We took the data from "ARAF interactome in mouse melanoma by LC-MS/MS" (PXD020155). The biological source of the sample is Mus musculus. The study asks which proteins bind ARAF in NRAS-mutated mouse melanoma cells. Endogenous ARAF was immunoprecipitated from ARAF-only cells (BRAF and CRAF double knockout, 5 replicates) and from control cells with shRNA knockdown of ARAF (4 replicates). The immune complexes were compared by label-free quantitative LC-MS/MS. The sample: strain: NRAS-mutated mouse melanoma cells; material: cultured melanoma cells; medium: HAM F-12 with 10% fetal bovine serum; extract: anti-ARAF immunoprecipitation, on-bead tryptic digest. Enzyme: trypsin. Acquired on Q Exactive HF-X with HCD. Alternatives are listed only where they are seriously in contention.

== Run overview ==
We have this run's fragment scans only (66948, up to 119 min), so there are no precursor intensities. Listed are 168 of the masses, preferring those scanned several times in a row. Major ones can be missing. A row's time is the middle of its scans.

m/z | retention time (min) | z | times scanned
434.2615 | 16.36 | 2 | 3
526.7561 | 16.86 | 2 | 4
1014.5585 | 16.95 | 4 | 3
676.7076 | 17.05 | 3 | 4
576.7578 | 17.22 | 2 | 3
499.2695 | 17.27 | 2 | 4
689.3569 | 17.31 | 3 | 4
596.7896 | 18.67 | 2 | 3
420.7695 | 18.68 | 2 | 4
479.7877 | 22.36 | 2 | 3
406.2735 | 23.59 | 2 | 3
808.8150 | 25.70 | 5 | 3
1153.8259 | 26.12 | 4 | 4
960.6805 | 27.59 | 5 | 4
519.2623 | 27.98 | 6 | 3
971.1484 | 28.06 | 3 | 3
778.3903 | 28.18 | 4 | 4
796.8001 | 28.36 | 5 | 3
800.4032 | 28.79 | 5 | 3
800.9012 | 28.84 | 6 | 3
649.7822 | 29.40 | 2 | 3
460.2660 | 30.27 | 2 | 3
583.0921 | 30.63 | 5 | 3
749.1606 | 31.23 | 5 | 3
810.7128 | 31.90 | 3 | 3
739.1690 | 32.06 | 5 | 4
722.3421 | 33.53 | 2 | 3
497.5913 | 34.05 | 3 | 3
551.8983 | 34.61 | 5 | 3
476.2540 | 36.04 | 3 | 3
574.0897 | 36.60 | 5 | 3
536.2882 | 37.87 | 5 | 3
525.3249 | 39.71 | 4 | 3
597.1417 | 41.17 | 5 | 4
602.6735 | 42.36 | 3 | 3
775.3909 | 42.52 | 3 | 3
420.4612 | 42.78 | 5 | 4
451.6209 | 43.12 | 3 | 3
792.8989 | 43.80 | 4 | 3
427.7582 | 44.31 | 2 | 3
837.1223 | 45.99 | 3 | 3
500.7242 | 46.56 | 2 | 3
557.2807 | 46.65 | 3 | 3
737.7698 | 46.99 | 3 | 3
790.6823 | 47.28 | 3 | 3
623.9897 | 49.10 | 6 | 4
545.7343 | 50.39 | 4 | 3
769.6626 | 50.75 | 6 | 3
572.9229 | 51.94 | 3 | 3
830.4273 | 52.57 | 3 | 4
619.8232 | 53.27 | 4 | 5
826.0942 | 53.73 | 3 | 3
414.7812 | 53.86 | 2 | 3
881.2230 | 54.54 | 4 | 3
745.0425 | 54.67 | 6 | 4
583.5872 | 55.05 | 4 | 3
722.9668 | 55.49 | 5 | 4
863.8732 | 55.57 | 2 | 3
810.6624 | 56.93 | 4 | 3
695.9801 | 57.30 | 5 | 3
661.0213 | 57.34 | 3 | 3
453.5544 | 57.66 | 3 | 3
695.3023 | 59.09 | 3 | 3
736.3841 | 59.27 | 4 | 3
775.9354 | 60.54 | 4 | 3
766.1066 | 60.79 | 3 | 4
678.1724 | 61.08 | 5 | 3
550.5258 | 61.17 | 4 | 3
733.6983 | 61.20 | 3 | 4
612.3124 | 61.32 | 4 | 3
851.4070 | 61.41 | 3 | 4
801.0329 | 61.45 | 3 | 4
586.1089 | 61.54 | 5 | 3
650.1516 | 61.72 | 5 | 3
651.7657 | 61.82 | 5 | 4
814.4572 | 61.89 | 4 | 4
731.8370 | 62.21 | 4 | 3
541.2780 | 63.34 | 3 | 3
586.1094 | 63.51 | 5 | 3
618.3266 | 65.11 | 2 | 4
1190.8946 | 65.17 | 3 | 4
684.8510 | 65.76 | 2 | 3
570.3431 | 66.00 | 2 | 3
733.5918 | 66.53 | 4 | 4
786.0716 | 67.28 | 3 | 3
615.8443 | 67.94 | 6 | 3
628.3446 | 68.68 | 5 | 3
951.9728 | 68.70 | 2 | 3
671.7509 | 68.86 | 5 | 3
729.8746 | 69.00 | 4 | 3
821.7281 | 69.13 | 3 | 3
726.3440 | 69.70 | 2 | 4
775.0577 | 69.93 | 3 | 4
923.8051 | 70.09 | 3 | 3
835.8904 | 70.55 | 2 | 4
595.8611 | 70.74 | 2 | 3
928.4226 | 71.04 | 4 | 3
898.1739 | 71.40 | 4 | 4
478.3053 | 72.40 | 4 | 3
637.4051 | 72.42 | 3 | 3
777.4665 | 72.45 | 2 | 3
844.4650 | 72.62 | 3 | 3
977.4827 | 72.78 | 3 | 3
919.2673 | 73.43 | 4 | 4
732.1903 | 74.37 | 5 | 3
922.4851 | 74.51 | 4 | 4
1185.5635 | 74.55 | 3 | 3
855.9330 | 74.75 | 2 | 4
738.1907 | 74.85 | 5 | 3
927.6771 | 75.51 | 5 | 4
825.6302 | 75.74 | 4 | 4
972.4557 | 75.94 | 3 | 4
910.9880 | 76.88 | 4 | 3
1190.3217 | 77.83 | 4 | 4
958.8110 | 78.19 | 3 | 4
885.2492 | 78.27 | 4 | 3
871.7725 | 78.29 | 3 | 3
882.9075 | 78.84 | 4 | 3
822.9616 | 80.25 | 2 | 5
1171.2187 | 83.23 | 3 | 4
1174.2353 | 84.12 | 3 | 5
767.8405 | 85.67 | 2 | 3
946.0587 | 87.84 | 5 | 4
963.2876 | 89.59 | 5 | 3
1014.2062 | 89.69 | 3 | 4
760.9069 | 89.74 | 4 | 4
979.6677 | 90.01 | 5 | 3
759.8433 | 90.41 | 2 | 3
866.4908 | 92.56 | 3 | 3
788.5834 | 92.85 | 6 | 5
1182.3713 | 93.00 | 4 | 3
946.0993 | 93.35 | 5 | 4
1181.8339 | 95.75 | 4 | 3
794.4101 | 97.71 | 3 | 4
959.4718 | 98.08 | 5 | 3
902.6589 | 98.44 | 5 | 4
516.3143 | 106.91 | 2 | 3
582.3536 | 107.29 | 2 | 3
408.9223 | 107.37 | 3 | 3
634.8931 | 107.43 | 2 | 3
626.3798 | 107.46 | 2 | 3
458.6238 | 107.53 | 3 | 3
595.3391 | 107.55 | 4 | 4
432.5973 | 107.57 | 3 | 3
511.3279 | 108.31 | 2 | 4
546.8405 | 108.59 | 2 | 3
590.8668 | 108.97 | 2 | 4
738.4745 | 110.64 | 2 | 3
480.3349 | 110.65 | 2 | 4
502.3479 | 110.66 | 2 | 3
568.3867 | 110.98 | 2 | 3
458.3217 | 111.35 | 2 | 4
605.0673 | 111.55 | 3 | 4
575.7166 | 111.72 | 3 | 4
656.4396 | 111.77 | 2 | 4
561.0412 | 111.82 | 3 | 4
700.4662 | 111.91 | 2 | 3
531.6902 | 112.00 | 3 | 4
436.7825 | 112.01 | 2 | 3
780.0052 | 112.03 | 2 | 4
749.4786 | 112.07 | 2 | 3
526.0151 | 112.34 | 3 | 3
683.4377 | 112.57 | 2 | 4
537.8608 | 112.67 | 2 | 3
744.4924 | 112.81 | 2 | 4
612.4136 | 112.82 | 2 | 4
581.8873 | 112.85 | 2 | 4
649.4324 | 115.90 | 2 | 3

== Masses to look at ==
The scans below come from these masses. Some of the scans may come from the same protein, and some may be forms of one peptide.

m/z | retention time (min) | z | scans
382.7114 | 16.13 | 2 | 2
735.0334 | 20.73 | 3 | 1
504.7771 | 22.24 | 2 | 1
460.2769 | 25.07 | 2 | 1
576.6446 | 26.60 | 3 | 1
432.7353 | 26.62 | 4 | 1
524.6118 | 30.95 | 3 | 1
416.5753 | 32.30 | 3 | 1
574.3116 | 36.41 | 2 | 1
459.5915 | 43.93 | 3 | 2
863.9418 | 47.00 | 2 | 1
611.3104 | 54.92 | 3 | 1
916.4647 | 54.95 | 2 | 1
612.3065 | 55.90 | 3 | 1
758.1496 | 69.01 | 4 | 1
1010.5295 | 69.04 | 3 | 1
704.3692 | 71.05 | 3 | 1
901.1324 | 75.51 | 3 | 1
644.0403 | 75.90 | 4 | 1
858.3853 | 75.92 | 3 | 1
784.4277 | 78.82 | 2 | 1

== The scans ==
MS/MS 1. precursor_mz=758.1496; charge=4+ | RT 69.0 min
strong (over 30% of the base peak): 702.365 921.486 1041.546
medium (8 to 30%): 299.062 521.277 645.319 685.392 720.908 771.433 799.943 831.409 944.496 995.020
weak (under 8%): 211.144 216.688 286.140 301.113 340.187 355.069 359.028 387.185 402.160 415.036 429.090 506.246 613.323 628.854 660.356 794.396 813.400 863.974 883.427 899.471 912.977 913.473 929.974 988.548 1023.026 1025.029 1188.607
First choice: TARVNMTVRQVLATGQDFPLEPVEETK
Assignment confidence: strong, 90%
Source protein: Nucleic acid dioxygenase ALKBH1 (Alkbh1, P0CB42)
Matched peaks: 211.144 internal-PL, 301.113 internal-GQD, 340.187 internal-PLE, 402.160 internal-TGQD, 506.246 y_4+, 521.277 y_9++, 628.854 b_11++, 685.392 b_12++, 702.365 y_6+, 720.908 b_13++, 771.433 b_14++, 799.943 b_15++, 813.400 y_7-H2O+, 831.409 y_7+, 863.974 b_16++, 912.977 b_17-NH3++, 913.473 b_17-NH3++ isotope, 921.486 b_17++, 944.496 y_8+, 995.020 b_18++, 1041.546 y_9+, 1188.607 y_10+

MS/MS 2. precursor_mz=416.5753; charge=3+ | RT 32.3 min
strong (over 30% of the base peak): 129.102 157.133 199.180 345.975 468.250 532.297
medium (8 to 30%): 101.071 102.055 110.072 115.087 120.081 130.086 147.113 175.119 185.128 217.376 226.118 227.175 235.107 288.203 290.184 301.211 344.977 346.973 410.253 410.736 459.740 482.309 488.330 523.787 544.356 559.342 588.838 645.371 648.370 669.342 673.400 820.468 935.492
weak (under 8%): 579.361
First choice: ALKDFEQLRK
Assignment confidence: very strong, 99%
Source protein: U3 small nucleolar RNA-associated protein 14 homolog A (Utp14a, Q640M1)
Matched peaks: 101.071 immonium Q, 102.055 immonium E, 120.081 immonium F, 129.102 y_1-H2O+, 130.086 y_1-NH3+, 147.113 y_1+, 157.133 a_2+, 185.128 b_2+, 410.736 y_6++, 459.740 y_7-NH3++, 468.250 y_7++, 523.787 y_8-NH3++, 532.297 y_8++, 544.356 y_4+, 588.838 y_9++, 673.400 y_5+, 820.468 y_6+, 935.492 y_7+

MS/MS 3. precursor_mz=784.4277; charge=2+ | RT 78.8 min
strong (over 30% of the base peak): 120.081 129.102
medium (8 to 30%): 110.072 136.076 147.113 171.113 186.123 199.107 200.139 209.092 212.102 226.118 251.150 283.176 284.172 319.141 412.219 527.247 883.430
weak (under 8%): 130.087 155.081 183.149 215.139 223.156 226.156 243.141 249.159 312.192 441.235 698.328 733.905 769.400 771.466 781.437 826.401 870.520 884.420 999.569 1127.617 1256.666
First choice: TPLEQEVFNLLHK
Assignment confidence: very strong, 99%
Source protein: U3 small nucleolar RNA-associated protein 14 homolog A (Utp14a, Q640M1) (or a close relative)
Matched peaks: 110.072 immonium H, 120.081 immonium F, 129.102 y_1-H2O+, 130.087 y_1-NH3+, 147.113 y_1+, 171.113 a_2+, 199.107 b_2+, 284.172 y_2+, 312.192 b_3+, 441.235 b_4+, 733.905 y_12++, 870.520 y_7+, 999.569 y_8+, 1127.617 y_9+, 1256.666 y_10+

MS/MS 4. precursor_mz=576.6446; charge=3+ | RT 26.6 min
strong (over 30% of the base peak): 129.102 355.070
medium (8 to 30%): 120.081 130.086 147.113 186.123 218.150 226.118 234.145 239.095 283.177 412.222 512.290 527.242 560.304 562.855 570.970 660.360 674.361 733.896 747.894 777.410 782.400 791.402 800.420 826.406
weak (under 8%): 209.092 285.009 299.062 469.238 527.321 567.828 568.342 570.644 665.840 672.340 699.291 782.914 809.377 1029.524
First choice: REVEQIHREVAFSK
Assignment confidence: weak, 60%
Not ruled out: something else - weak, 40%
Source protein: U3 small nucleolar RNA-associated protein 14 homolog A (Utp14a, Q640M1), if the peptide is right
Matched peaks: 120.081 immonium F, 129.102 y_1-H2O+, 130.086 y_1-NH3+, 147.113 y_1+, 234.145 y_2+, 570.644 p-H2O+++, 570.970 p-NH3+++, 665.840 b_11-NH3++, 674.361 b_11++, 747.894 b_12++, 777.410 y_13-H2O++, 782.400 b_13-H2O++, 791.402 b_13++

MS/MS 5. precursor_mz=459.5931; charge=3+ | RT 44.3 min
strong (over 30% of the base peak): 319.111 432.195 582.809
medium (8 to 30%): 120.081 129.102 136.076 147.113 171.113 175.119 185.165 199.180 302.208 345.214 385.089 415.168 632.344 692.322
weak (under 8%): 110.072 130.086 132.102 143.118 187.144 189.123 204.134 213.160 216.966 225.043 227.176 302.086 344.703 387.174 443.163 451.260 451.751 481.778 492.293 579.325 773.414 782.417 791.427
First choice: IVSDRNLSFVAR
Assignment confidence: very strong, 99%
Source protein: Isoform E of Tuberin (Tsc2, Q61037-6) (or a close relative)
Matched peaks: 120.081 immonium F, 175.119 y_1+, 185.165 a_2+, 213.160 b_2+, 481.778 y_8++, 492.293 y_4+, 579.325 y_5+, 582.809 y_10++, 632.344 y_11++

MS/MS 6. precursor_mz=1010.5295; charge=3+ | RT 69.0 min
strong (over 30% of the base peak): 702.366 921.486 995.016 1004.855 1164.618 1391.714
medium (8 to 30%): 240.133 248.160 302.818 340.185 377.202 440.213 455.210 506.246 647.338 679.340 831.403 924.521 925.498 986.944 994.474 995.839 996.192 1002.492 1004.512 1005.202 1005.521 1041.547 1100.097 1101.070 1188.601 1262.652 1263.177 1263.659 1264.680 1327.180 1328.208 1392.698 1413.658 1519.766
Same neutral mass as scan 1, in a different charge state and at about the same time. The peaks in common include scan 1's b_17++, b_18++, y_4+, y_6+, y_7+, y_9+ and y_10+.
First choice: TARVNMTVRQVLATGQDFPLEPVEETK
Assignment confidence: strong, 90%
Source protein: Nucleic acid dioxygenase ALKBH1 (Alkbh1, P0CB42)
Matched peaks: 248.160 y_2+, 340.185 internal-PLE, 377.202 y_3+, 455.210 internal-EPVE, 506.246 y_4+, 702.366 y_6+, 831.403 y_7+, 921.486 b_17++, 995.016 b_18++, 1004.512 p-H2O+++, 1004.855 p-NH3+++, 1041.547 y_9+, 1100.097 b_20++, 1164.618 b_21++, 1188.601 y_10+, 1262.652 b_23++, 1327.180 b_24++, 1391.714 b_25++

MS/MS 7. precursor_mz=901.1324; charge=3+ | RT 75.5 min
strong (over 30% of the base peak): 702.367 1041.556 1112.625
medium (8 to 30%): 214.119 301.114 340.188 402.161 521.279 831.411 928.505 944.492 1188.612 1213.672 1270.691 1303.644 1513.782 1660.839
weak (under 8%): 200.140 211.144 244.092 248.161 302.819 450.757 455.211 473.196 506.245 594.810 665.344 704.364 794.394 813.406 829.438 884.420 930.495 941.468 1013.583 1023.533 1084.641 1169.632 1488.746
Compared with scan 6, this peptide measures about 328.19 Da lighter. Shared peaks include scan 6's y_2+, y_4+, y_6+, y_7+, y_9+ and y_10+.
First choice: VNMTVRQVLATGQDFPLEPVEETK
Assignment confidence: very strong, 99%
Source protein: Nucleic acid dioxygenase ALKBH1 (Alkbh1, P0CB42)
Matched peaks: 211.144 internal-PL, 214.119 b_2+, 244.092 internal-QD, 248.161 y_2+, 301.114 internal-GQD, 340.188 internal-PLE, 402.161 internal-TGQD, 455.211 internal-EPVE, 506.245 y_4+, 521.279 y_9++, 594.810 y_10++, 702.367 y_6+, 813.406 y_7-H2O+, 829.438 b_7+, 831.411 y_7+, 928.505 b_8+, 944.492 y_8+, 1023.533 y_9-H2O+, 1041.556 y_9+, 1112.625 b_10+, 1188.612 y_10+, 1213.672 b_11+, 1270.691 b_12+, 1303.644 y_11+, 1513.782 b_14+, 1660.839 b_15+

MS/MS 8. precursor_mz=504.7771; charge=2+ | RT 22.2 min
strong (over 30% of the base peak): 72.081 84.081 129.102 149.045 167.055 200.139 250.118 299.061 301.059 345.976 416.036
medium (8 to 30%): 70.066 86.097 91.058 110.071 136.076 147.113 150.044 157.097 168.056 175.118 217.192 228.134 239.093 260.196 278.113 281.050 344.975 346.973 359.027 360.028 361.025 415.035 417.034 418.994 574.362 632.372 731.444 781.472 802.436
First choice: unknown

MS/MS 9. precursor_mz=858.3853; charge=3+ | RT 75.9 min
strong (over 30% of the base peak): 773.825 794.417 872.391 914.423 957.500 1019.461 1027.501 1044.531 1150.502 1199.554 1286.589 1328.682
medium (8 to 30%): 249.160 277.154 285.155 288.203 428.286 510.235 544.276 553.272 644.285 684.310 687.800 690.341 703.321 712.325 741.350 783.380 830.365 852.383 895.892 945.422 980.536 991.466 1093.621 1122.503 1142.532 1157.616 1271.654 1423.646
First choice: RDEAPTAMFMHSGDIMVMSGFSR
Assignment confidence: very strong, 99%
Source protein: Nucleic acid dioxygenase ALKBH1 (Alkbh1, P0CB42)
Matched peaks: 510.235 b_9++, 553.272 y_5+, 644.285 b_11++, 684.310 y_6+, 687.800 b_12++, 703.321 y_13-H2O++, 712.325 y_13++, 741.350 b_7+, 773.825 b_14++, 783.380 y_7+, 830.365 b_15++, 852.383 p-H2O+++, 872.391 b_8+, 895.892 b_16++, 914.423 y_8+, 945.422 b_17++, 991.466 a_9+, 1019.461 b_9+, 1027.501 y_9+, 1122.503 a_10+, 1142.532 y_10+, 1150.502 b_10+, 1199.554 y_11+, 1286.589 y_12+, 1423.646 y_13+

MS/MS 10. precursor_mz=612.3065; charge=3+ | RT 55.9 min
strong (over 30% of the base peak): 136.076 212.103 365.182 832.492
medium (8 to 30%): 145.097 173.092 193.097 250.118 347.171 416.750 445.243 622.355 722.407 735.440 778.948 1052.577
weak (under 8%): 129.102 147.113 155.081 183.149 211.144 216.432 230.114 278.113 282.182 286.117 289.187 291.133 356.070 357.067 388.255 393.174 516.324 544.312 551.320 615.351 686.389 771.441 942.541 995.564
First choice: DKWSNFDPTGLERAAK
Assignment confidence: weak, 60%
Not ruled out: something else - weak, 40%
Source protein: ATPase family AAA domain-containing protein 3A (Atad3a, Q925I1), if the peptide is right
Matched peaks: 129.102 y_1-H2O+, 145.097 y_3++, 147.113 y_1+, 250.118 b_4-H2O++, 289.187 y_3+, 942.541 y_9+

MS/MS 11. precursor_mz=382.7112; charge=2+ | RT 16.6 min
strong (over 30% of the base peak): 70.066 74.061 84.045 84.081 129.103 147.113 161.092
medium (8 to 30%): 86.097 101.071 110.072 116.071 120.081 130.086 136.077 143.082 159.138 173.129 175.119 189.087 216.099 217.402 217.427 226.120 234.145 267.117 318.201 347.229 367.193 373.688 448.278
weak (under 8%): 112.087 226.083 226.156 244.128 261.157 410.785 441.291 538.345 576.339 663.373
First choice: TSQTLSK
Assignment confidence: very strong, 99%
Source protein: U3 small nucleolar RNA-associated protein 14 homolog A (Utp14a, Q640M1)
Matched peaks: 74.061 a_1+, 84.045 immonium Q-NH3, 84.081 immonium K-NH3, 86.097 immonium L/I, 101.071 immonium Q, 129.103 y_1-H2O+, 130.086 y_1-NH3+, 147.113 y_1+, 161.092 a_2+, 189.087 b_2+, 234.145 y_2+, 347.229 y_3+, 448.278 y_4+, 576.339 y_5+, 663.373 y_6+

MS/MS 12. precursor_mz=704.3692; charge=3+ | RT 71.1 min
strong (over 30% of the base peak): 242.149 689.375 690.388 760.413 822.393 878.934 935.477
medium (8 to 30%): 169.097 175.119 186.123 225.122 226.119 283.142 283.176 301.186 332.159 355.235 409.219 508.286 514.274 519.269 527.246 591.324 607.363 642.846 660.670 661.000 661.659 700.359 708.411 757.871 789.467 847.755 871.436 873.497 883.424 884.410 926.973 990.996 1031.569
First choice: LQLLEDDKESRYWIFR
Assignment confidence: very strong, 99%
Source protein: Poly [ADP-ribose] polymerase (Parp1, Q921K2)
Matched peaks: 175.119 y_1+, 225.122 b_2-NH3+, 242.149 b_2+, 355.235 b_3+, 514.274 y_7++, 642.846 y_9++, 700.359 y_10++, 757.871 y_11++, 822.393 y_12++, 878.934 y_13++, 935.477 y_14++, 990.996 y_15-NH3++

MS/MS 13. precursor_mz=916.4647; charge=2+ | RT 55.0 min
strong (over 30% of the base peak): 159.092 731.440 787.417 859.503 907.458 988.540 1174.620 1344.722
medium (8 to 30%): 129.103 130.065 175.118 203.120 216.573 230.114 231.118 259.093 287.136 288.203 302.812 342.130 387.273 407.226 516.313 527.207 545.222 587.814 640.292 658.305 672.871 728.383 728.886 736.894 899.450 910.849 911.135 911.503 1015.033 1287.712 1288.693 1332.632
First choice: EETQGLWEQSKEVLR
Assignment confidence: very strong, 99%
Source protein: Nucleic acid dioxygenase ALKBH1 (Alkbh1, P0CB42)
Matched peaks: 159.092 immonium W, 175.118 y_1+, 230.114 internal-TQ, 259.093 b_2+, 287.136 internal-TQG, 288.203 y_2+, 342.130 b_3-H2O+, 387.273 y_3+, 516.313 y_4+, 527.207 b_5-H2O+, 545.222 b_5+, 587.814 y_9++, 640.292 b_6-H2O+, 658.305 b_6+, 672.871 y_11++, 728.383 y_12-NH3++, 728.886 y_12-NH3++ isotope, 731.440 y_6+, 736.894 y_12++, 787.417 y_13++, 859.503 y_7+, 907.458 p-H2O++, 988.540 y_8+, 1174.620 y_9+, 1287.712 y_10+, 1344.722 y_11+

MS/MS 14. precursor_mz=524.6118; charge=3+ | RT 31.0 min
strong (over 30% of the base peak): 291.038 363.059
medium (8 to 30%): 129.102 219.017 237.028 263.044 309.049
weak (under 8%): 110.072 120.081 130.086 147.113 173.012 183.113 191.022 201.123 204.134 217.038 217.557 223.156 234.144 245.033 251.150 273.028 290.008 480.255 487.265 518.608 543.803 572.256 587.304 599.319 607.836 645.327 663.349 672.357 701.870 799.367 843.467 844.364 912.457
First choice: EVEQIHREVAFSK
Assignment confidence: strong, 90%
Source protein: U3 small nucleolar RNA-associated protein 14 homolog A (Utp14a, Q640M1)
Matched peaks: 110.072 immonium H, 120.081 immonium F, 129.102 y_1-H2O+, 130.086 y_1-NH3+, 147.113 y_1+, 201.123 a_2+, 234.144 y_2+, 487.265 y_8++, 518.608 p-H2O+++, 543.803 y_9++, 587.304 b_10-H2O++, 599.319 y_10-NH3++, 607.836 y_10++, 663.349 y_11-H2O++, 672.357 y_11++

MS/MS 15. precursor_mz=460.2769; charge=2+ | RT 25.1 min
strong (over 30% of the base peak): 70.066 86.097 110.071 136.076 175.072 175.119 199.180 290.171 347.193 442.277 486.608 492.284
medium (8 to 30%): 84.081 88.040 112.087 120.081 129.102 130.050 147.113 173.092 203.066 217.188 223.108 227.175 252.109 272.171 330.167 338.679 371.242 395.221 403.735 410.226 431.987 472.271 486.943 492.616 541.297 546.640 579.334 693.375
First choice: LLNHAVPR
Assignment confidence: very strong, 99%
Source protein: Nucleic acid dioxygenase ALKBH1 (Alkbh1, P0CB42)
Matched peaks: 70.066 immonium P, 86.097 immonium L/I, 110.071 immonium H, 112.087 immonium R-NH3, 175.119 y_1+, 199.180 a_2+, 227.175 b_2+, 252.109 internal-NH, 272.171 y_2+, 290.171 y_5++, 338.679 y_6-NH3++, 347.193 y_6++, 371.242 y_3+, 395.221 y_7-NH3++, 403.735 y_7++, 442.277 y_4+, 579.334 y_5+, 693.375 y_6+

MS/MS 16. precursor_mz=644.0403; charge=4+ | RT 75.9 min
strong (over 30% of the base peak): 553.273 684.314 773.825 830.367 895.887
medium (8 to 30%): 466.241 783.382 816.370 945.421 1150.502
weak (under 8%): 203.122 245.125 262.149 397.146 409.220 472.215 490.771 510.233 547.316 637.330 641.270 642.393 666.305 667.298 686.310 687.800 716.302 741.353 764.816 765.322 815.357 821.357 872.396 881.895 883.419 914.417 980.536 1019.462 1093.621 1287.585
The same neutral mass as scan 9, in a different charge state and at about the same time. Recurring here: scan 9's b_14++, b_15++, b_16++, b_17++, y_5+, y_6+, y_7+ and y_8+.
First choice: RDEAPTAMFMHSGDIMVMSGFSR
Assignment confidence: very strong, 99%
Source protein: Nucleic acid dioxygenase ALKBH1 (Alkbh1, P0CB42)
Matched peaks: 245.125 y_2-NH3+, 262.149 y_2+, 397.146 internal-HSGD, 409.220 y_3+, 466.241 y_4+, 472.215 b_4+, 510.233 b_9++, 553.273 y_5+, 666.305 y_6-H2O+, 684.314 y_6+, 687.800 b_12++, 741.353 b_7+, 764.816 b_14-H2O++, 765.322 b_14-H2O++ isotope, 773.825 b_14++, 783.382 y_7+, 821.357 b_15-H2O++, 830.367 b_15++, 872.396 b_8+, 895.887 b_16++, 914.417 y_8+, 945.421 b_17++, 1019.462 b_9+, 1150.502 b_10+

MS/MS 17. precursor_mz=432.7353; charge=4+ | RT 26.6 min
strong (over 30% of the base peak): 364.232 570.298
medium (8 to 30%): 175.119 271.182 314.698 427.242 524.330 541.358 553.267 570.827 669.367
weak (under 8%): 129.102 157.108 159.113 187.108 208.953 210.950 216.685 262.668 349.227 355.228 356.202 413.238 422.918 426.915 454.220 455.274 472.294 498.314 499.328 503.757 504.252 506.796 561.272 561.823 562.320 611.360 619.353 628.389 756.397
First choice: no reliable match

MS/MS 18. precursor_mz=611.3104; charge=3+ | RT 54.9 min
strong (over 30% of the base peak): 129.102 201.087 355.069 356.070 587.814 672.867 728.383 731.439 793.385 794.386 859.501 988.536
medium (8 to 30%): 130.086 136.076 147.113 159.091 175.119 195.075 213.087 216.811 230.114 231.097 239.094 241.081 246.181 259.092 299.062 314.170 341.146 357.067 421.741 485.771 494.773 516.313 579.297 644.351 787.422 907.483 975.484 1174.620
The same neutral mass as scan 13, at another charge and at about the same time. Recurring here: scan 13's y_4+, y_6+, y_7+, y_8+, y_9+, y_9++, y_11++ and y_13++.
First choice: EETQGLWEQSKEVLR
Assignment confidence: very strong, 99%
Source protein: Nucleic acid dioxygenase ALKBH1 (Alkbh1, P0CB42)
Matched peaks: 159.091 immonium W, 175.119 y_1+, 230.114 internal-TQ, 231.097 a_2+, 241.081 b_2-H2O+, 259.092 b_2+, 421.741 y_7-NH3++, 485.771 y_8-H2O++, 494.773 y_8++, 516.313 y_4+, 579.297 y_9-NH3++, 587.814 y_9++, 644.351 y_10++, 672.867 y_11++, 728.383 y_12-NH3++, 731.439 y_6+, 787.422 y_13++, 859.501 y_7+, 988.536 y_8+, 1174.620 y_9+

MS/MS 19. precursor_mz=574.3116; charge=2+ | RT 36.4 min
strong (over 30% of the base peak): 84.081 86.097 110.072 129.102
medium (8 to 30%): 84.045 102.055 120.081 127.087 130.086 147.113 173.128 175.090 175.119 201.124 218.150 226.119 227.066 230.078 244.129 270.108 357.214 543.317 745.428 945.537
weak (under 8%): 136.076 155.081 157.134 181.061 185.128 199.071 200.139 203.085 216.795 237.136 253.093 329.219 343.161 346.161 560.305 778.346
First choice: AMSLEEAKIR
Assignment confidence: strong, 90%
Source protein: U3 small nucleolar RNA-associated protein 14 homolog A (Utp14a, Q640M1) (or a close relative)
Matched peaks: 84.045 immonium E-H2O, 84.081 immonium K-NH3, 86.097 immonium L/I, 102.055 immonium E, 175.090 a_2+, 175.119 y_1+, 203.085 b_2+, 745.428 y_6+, 945.537 y_8+

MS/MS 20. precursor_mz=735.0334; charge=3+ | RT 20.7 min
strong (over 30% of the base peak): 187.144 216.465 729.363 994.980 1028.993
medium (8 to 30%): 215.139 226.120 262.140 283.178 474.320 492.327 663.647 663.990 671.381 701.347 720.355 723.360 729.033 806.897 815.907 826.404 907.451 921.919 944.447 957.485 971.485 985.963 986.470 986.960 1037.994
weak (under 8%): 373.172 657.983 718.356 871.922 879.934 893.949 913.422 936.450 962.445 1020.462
First choice: TLTEETRQHQARAQYQDK
Assignment confidence: strong, 90%
Source protein: ATPase family AAA domain-containing protein 3A (Atad3a, Q925I1)
Matched peaks: 187.144 a_2+, 215.139 b_2+, 262.140 y_2+, 373.172 y_3-NH3+, 701.347 y_17+++, 729.033 p-H2O+++, 729.363 p-NH3+++, 806.897 y_13-NH3++, 879.934 y_14++, 907.451 b_15++, 971.485 b_16++, 986.470 y_16-NH3++, 994.980 y_16++, 1028.993 b_17++

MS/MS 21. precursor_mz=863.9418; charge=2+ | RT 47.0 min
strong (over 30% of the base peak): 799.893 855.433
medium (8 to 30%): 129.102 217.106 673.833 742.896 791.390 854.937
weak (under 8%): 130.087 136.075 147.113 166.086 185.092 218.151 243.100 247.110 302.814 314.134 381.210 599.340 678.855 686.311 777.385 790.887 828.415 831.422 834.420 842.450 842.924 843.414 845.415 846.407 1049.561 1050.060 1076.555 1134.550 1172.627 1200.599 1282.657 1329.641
First choice: (ac)-AEASERLYRVEYAK
Assignment confidence: very strong, 99%
Source protein: Poly [ADP-ribose] polymerase (Parp1, Q921K2)
Matched peaks: 129.102 y_1-H2O+, 130.087 y_1-NH3+, 136.075 immonium Y, 147.113 y_1+, 218.151 y_2+, 243.100 b_2+, 314.134 b_3+, 381.210 y_3+, 599.340 y_9++, 673.833 b_11++, 686.311 b_6+, 742.896 y_12++, 790.887 b_13++, 791.390 b_13++ isotope, 854.937 p-H2O++, 855.433 p-NH3++, 1200.599 b_10-NH3+, 1329.641 b_11-NH3+

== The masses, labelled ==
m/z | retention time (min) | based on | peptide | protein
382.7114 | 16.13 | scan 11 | TSQTLSK | Utp14a
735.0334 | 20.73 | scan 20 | TLTEETRQHQARAQYQDK | Atad3a
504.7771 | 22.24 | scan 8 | unknown | -
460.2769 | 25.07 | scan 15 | LLNHAVPR | Alkbh1
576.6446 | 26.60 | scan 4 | REVEQIHREVAFSK (uncertain) | Utp14a, if the peptide is right
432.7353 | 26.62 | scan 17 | unknown | -
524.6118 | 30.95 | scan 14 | EVEQIHREVAFSK | Utp14a
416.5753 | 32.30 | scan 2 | ALKDFEQLRK | Utp14a
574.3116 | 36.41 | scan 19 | AMSLEEAKIR | Utp14a (or a close relative)
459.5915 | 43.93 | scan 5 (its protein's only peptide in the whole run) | IVSDRNLSFVAR | Tsc2 (or a close relative) (rests on one peptide)
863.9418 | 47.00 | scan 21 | (ac)-AEASERLYRVEYAK | Parp1
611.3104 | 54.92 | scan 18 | EETQGLWEQSKEVLR | Alkbh1
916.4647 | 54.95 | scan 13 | EETQGLWEQSKEVLR | Alkbh1
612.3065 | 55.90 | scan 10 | DKWSNFDPTGLERAAK (uncertain) | Atad3a, if the peptide is right
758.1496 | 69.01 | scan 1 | TARVNMTVRQVLATGQDFPLEPVEETK | Alkbh1
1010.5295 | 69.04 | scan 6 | TARVNMTVRQVLATGQDFPLEPVEETK | Alkbh1
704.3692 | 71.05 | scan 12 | LQLLEDDKESRYWIFR | Parp1
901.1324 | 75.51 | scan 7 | VNMTVRQVLATGQDFPLEPVEETK | Alkbh1
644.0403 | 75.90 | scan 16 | RDEAPTAMFMHSGDIMVMSGFSR | Alkbh1
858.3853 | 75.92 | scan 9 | RDEAPTAMFMHSGDIMVMSGFSR | Alkbh1
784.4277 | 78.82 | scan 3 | TPLEQEVFNLLHK | Utp14a (or a close relative)

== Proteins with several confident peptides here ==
- Scans 1, 6, 7, 9, 13, 15, 16 and 18: 5 peptides of Nucleic acid dioxygenase ALKBH1 (Alkbh1, P0CB42). These scans cover residues 138-152, 261-291 and 336-362 of its 389 residues.
- Scans 2, 3, 11, 14 and 19: 5 peptides of U3 small nucleolar RNA-associated protein 14 homolog A (Utp14a, Q640M1). These scans cover residues 124-143, 182-194, 214-223 and 264-273 of its 767 residues. 2 of the peptides could also come from a close relative. Scan 4 may belong here too.
- Scans 12 and 21: 2 peptides of Poly [ADP-ribose] polymerase (Parp1, Q921K2). These scans cover residues 2-15 and 572-587 of its 1014 residues.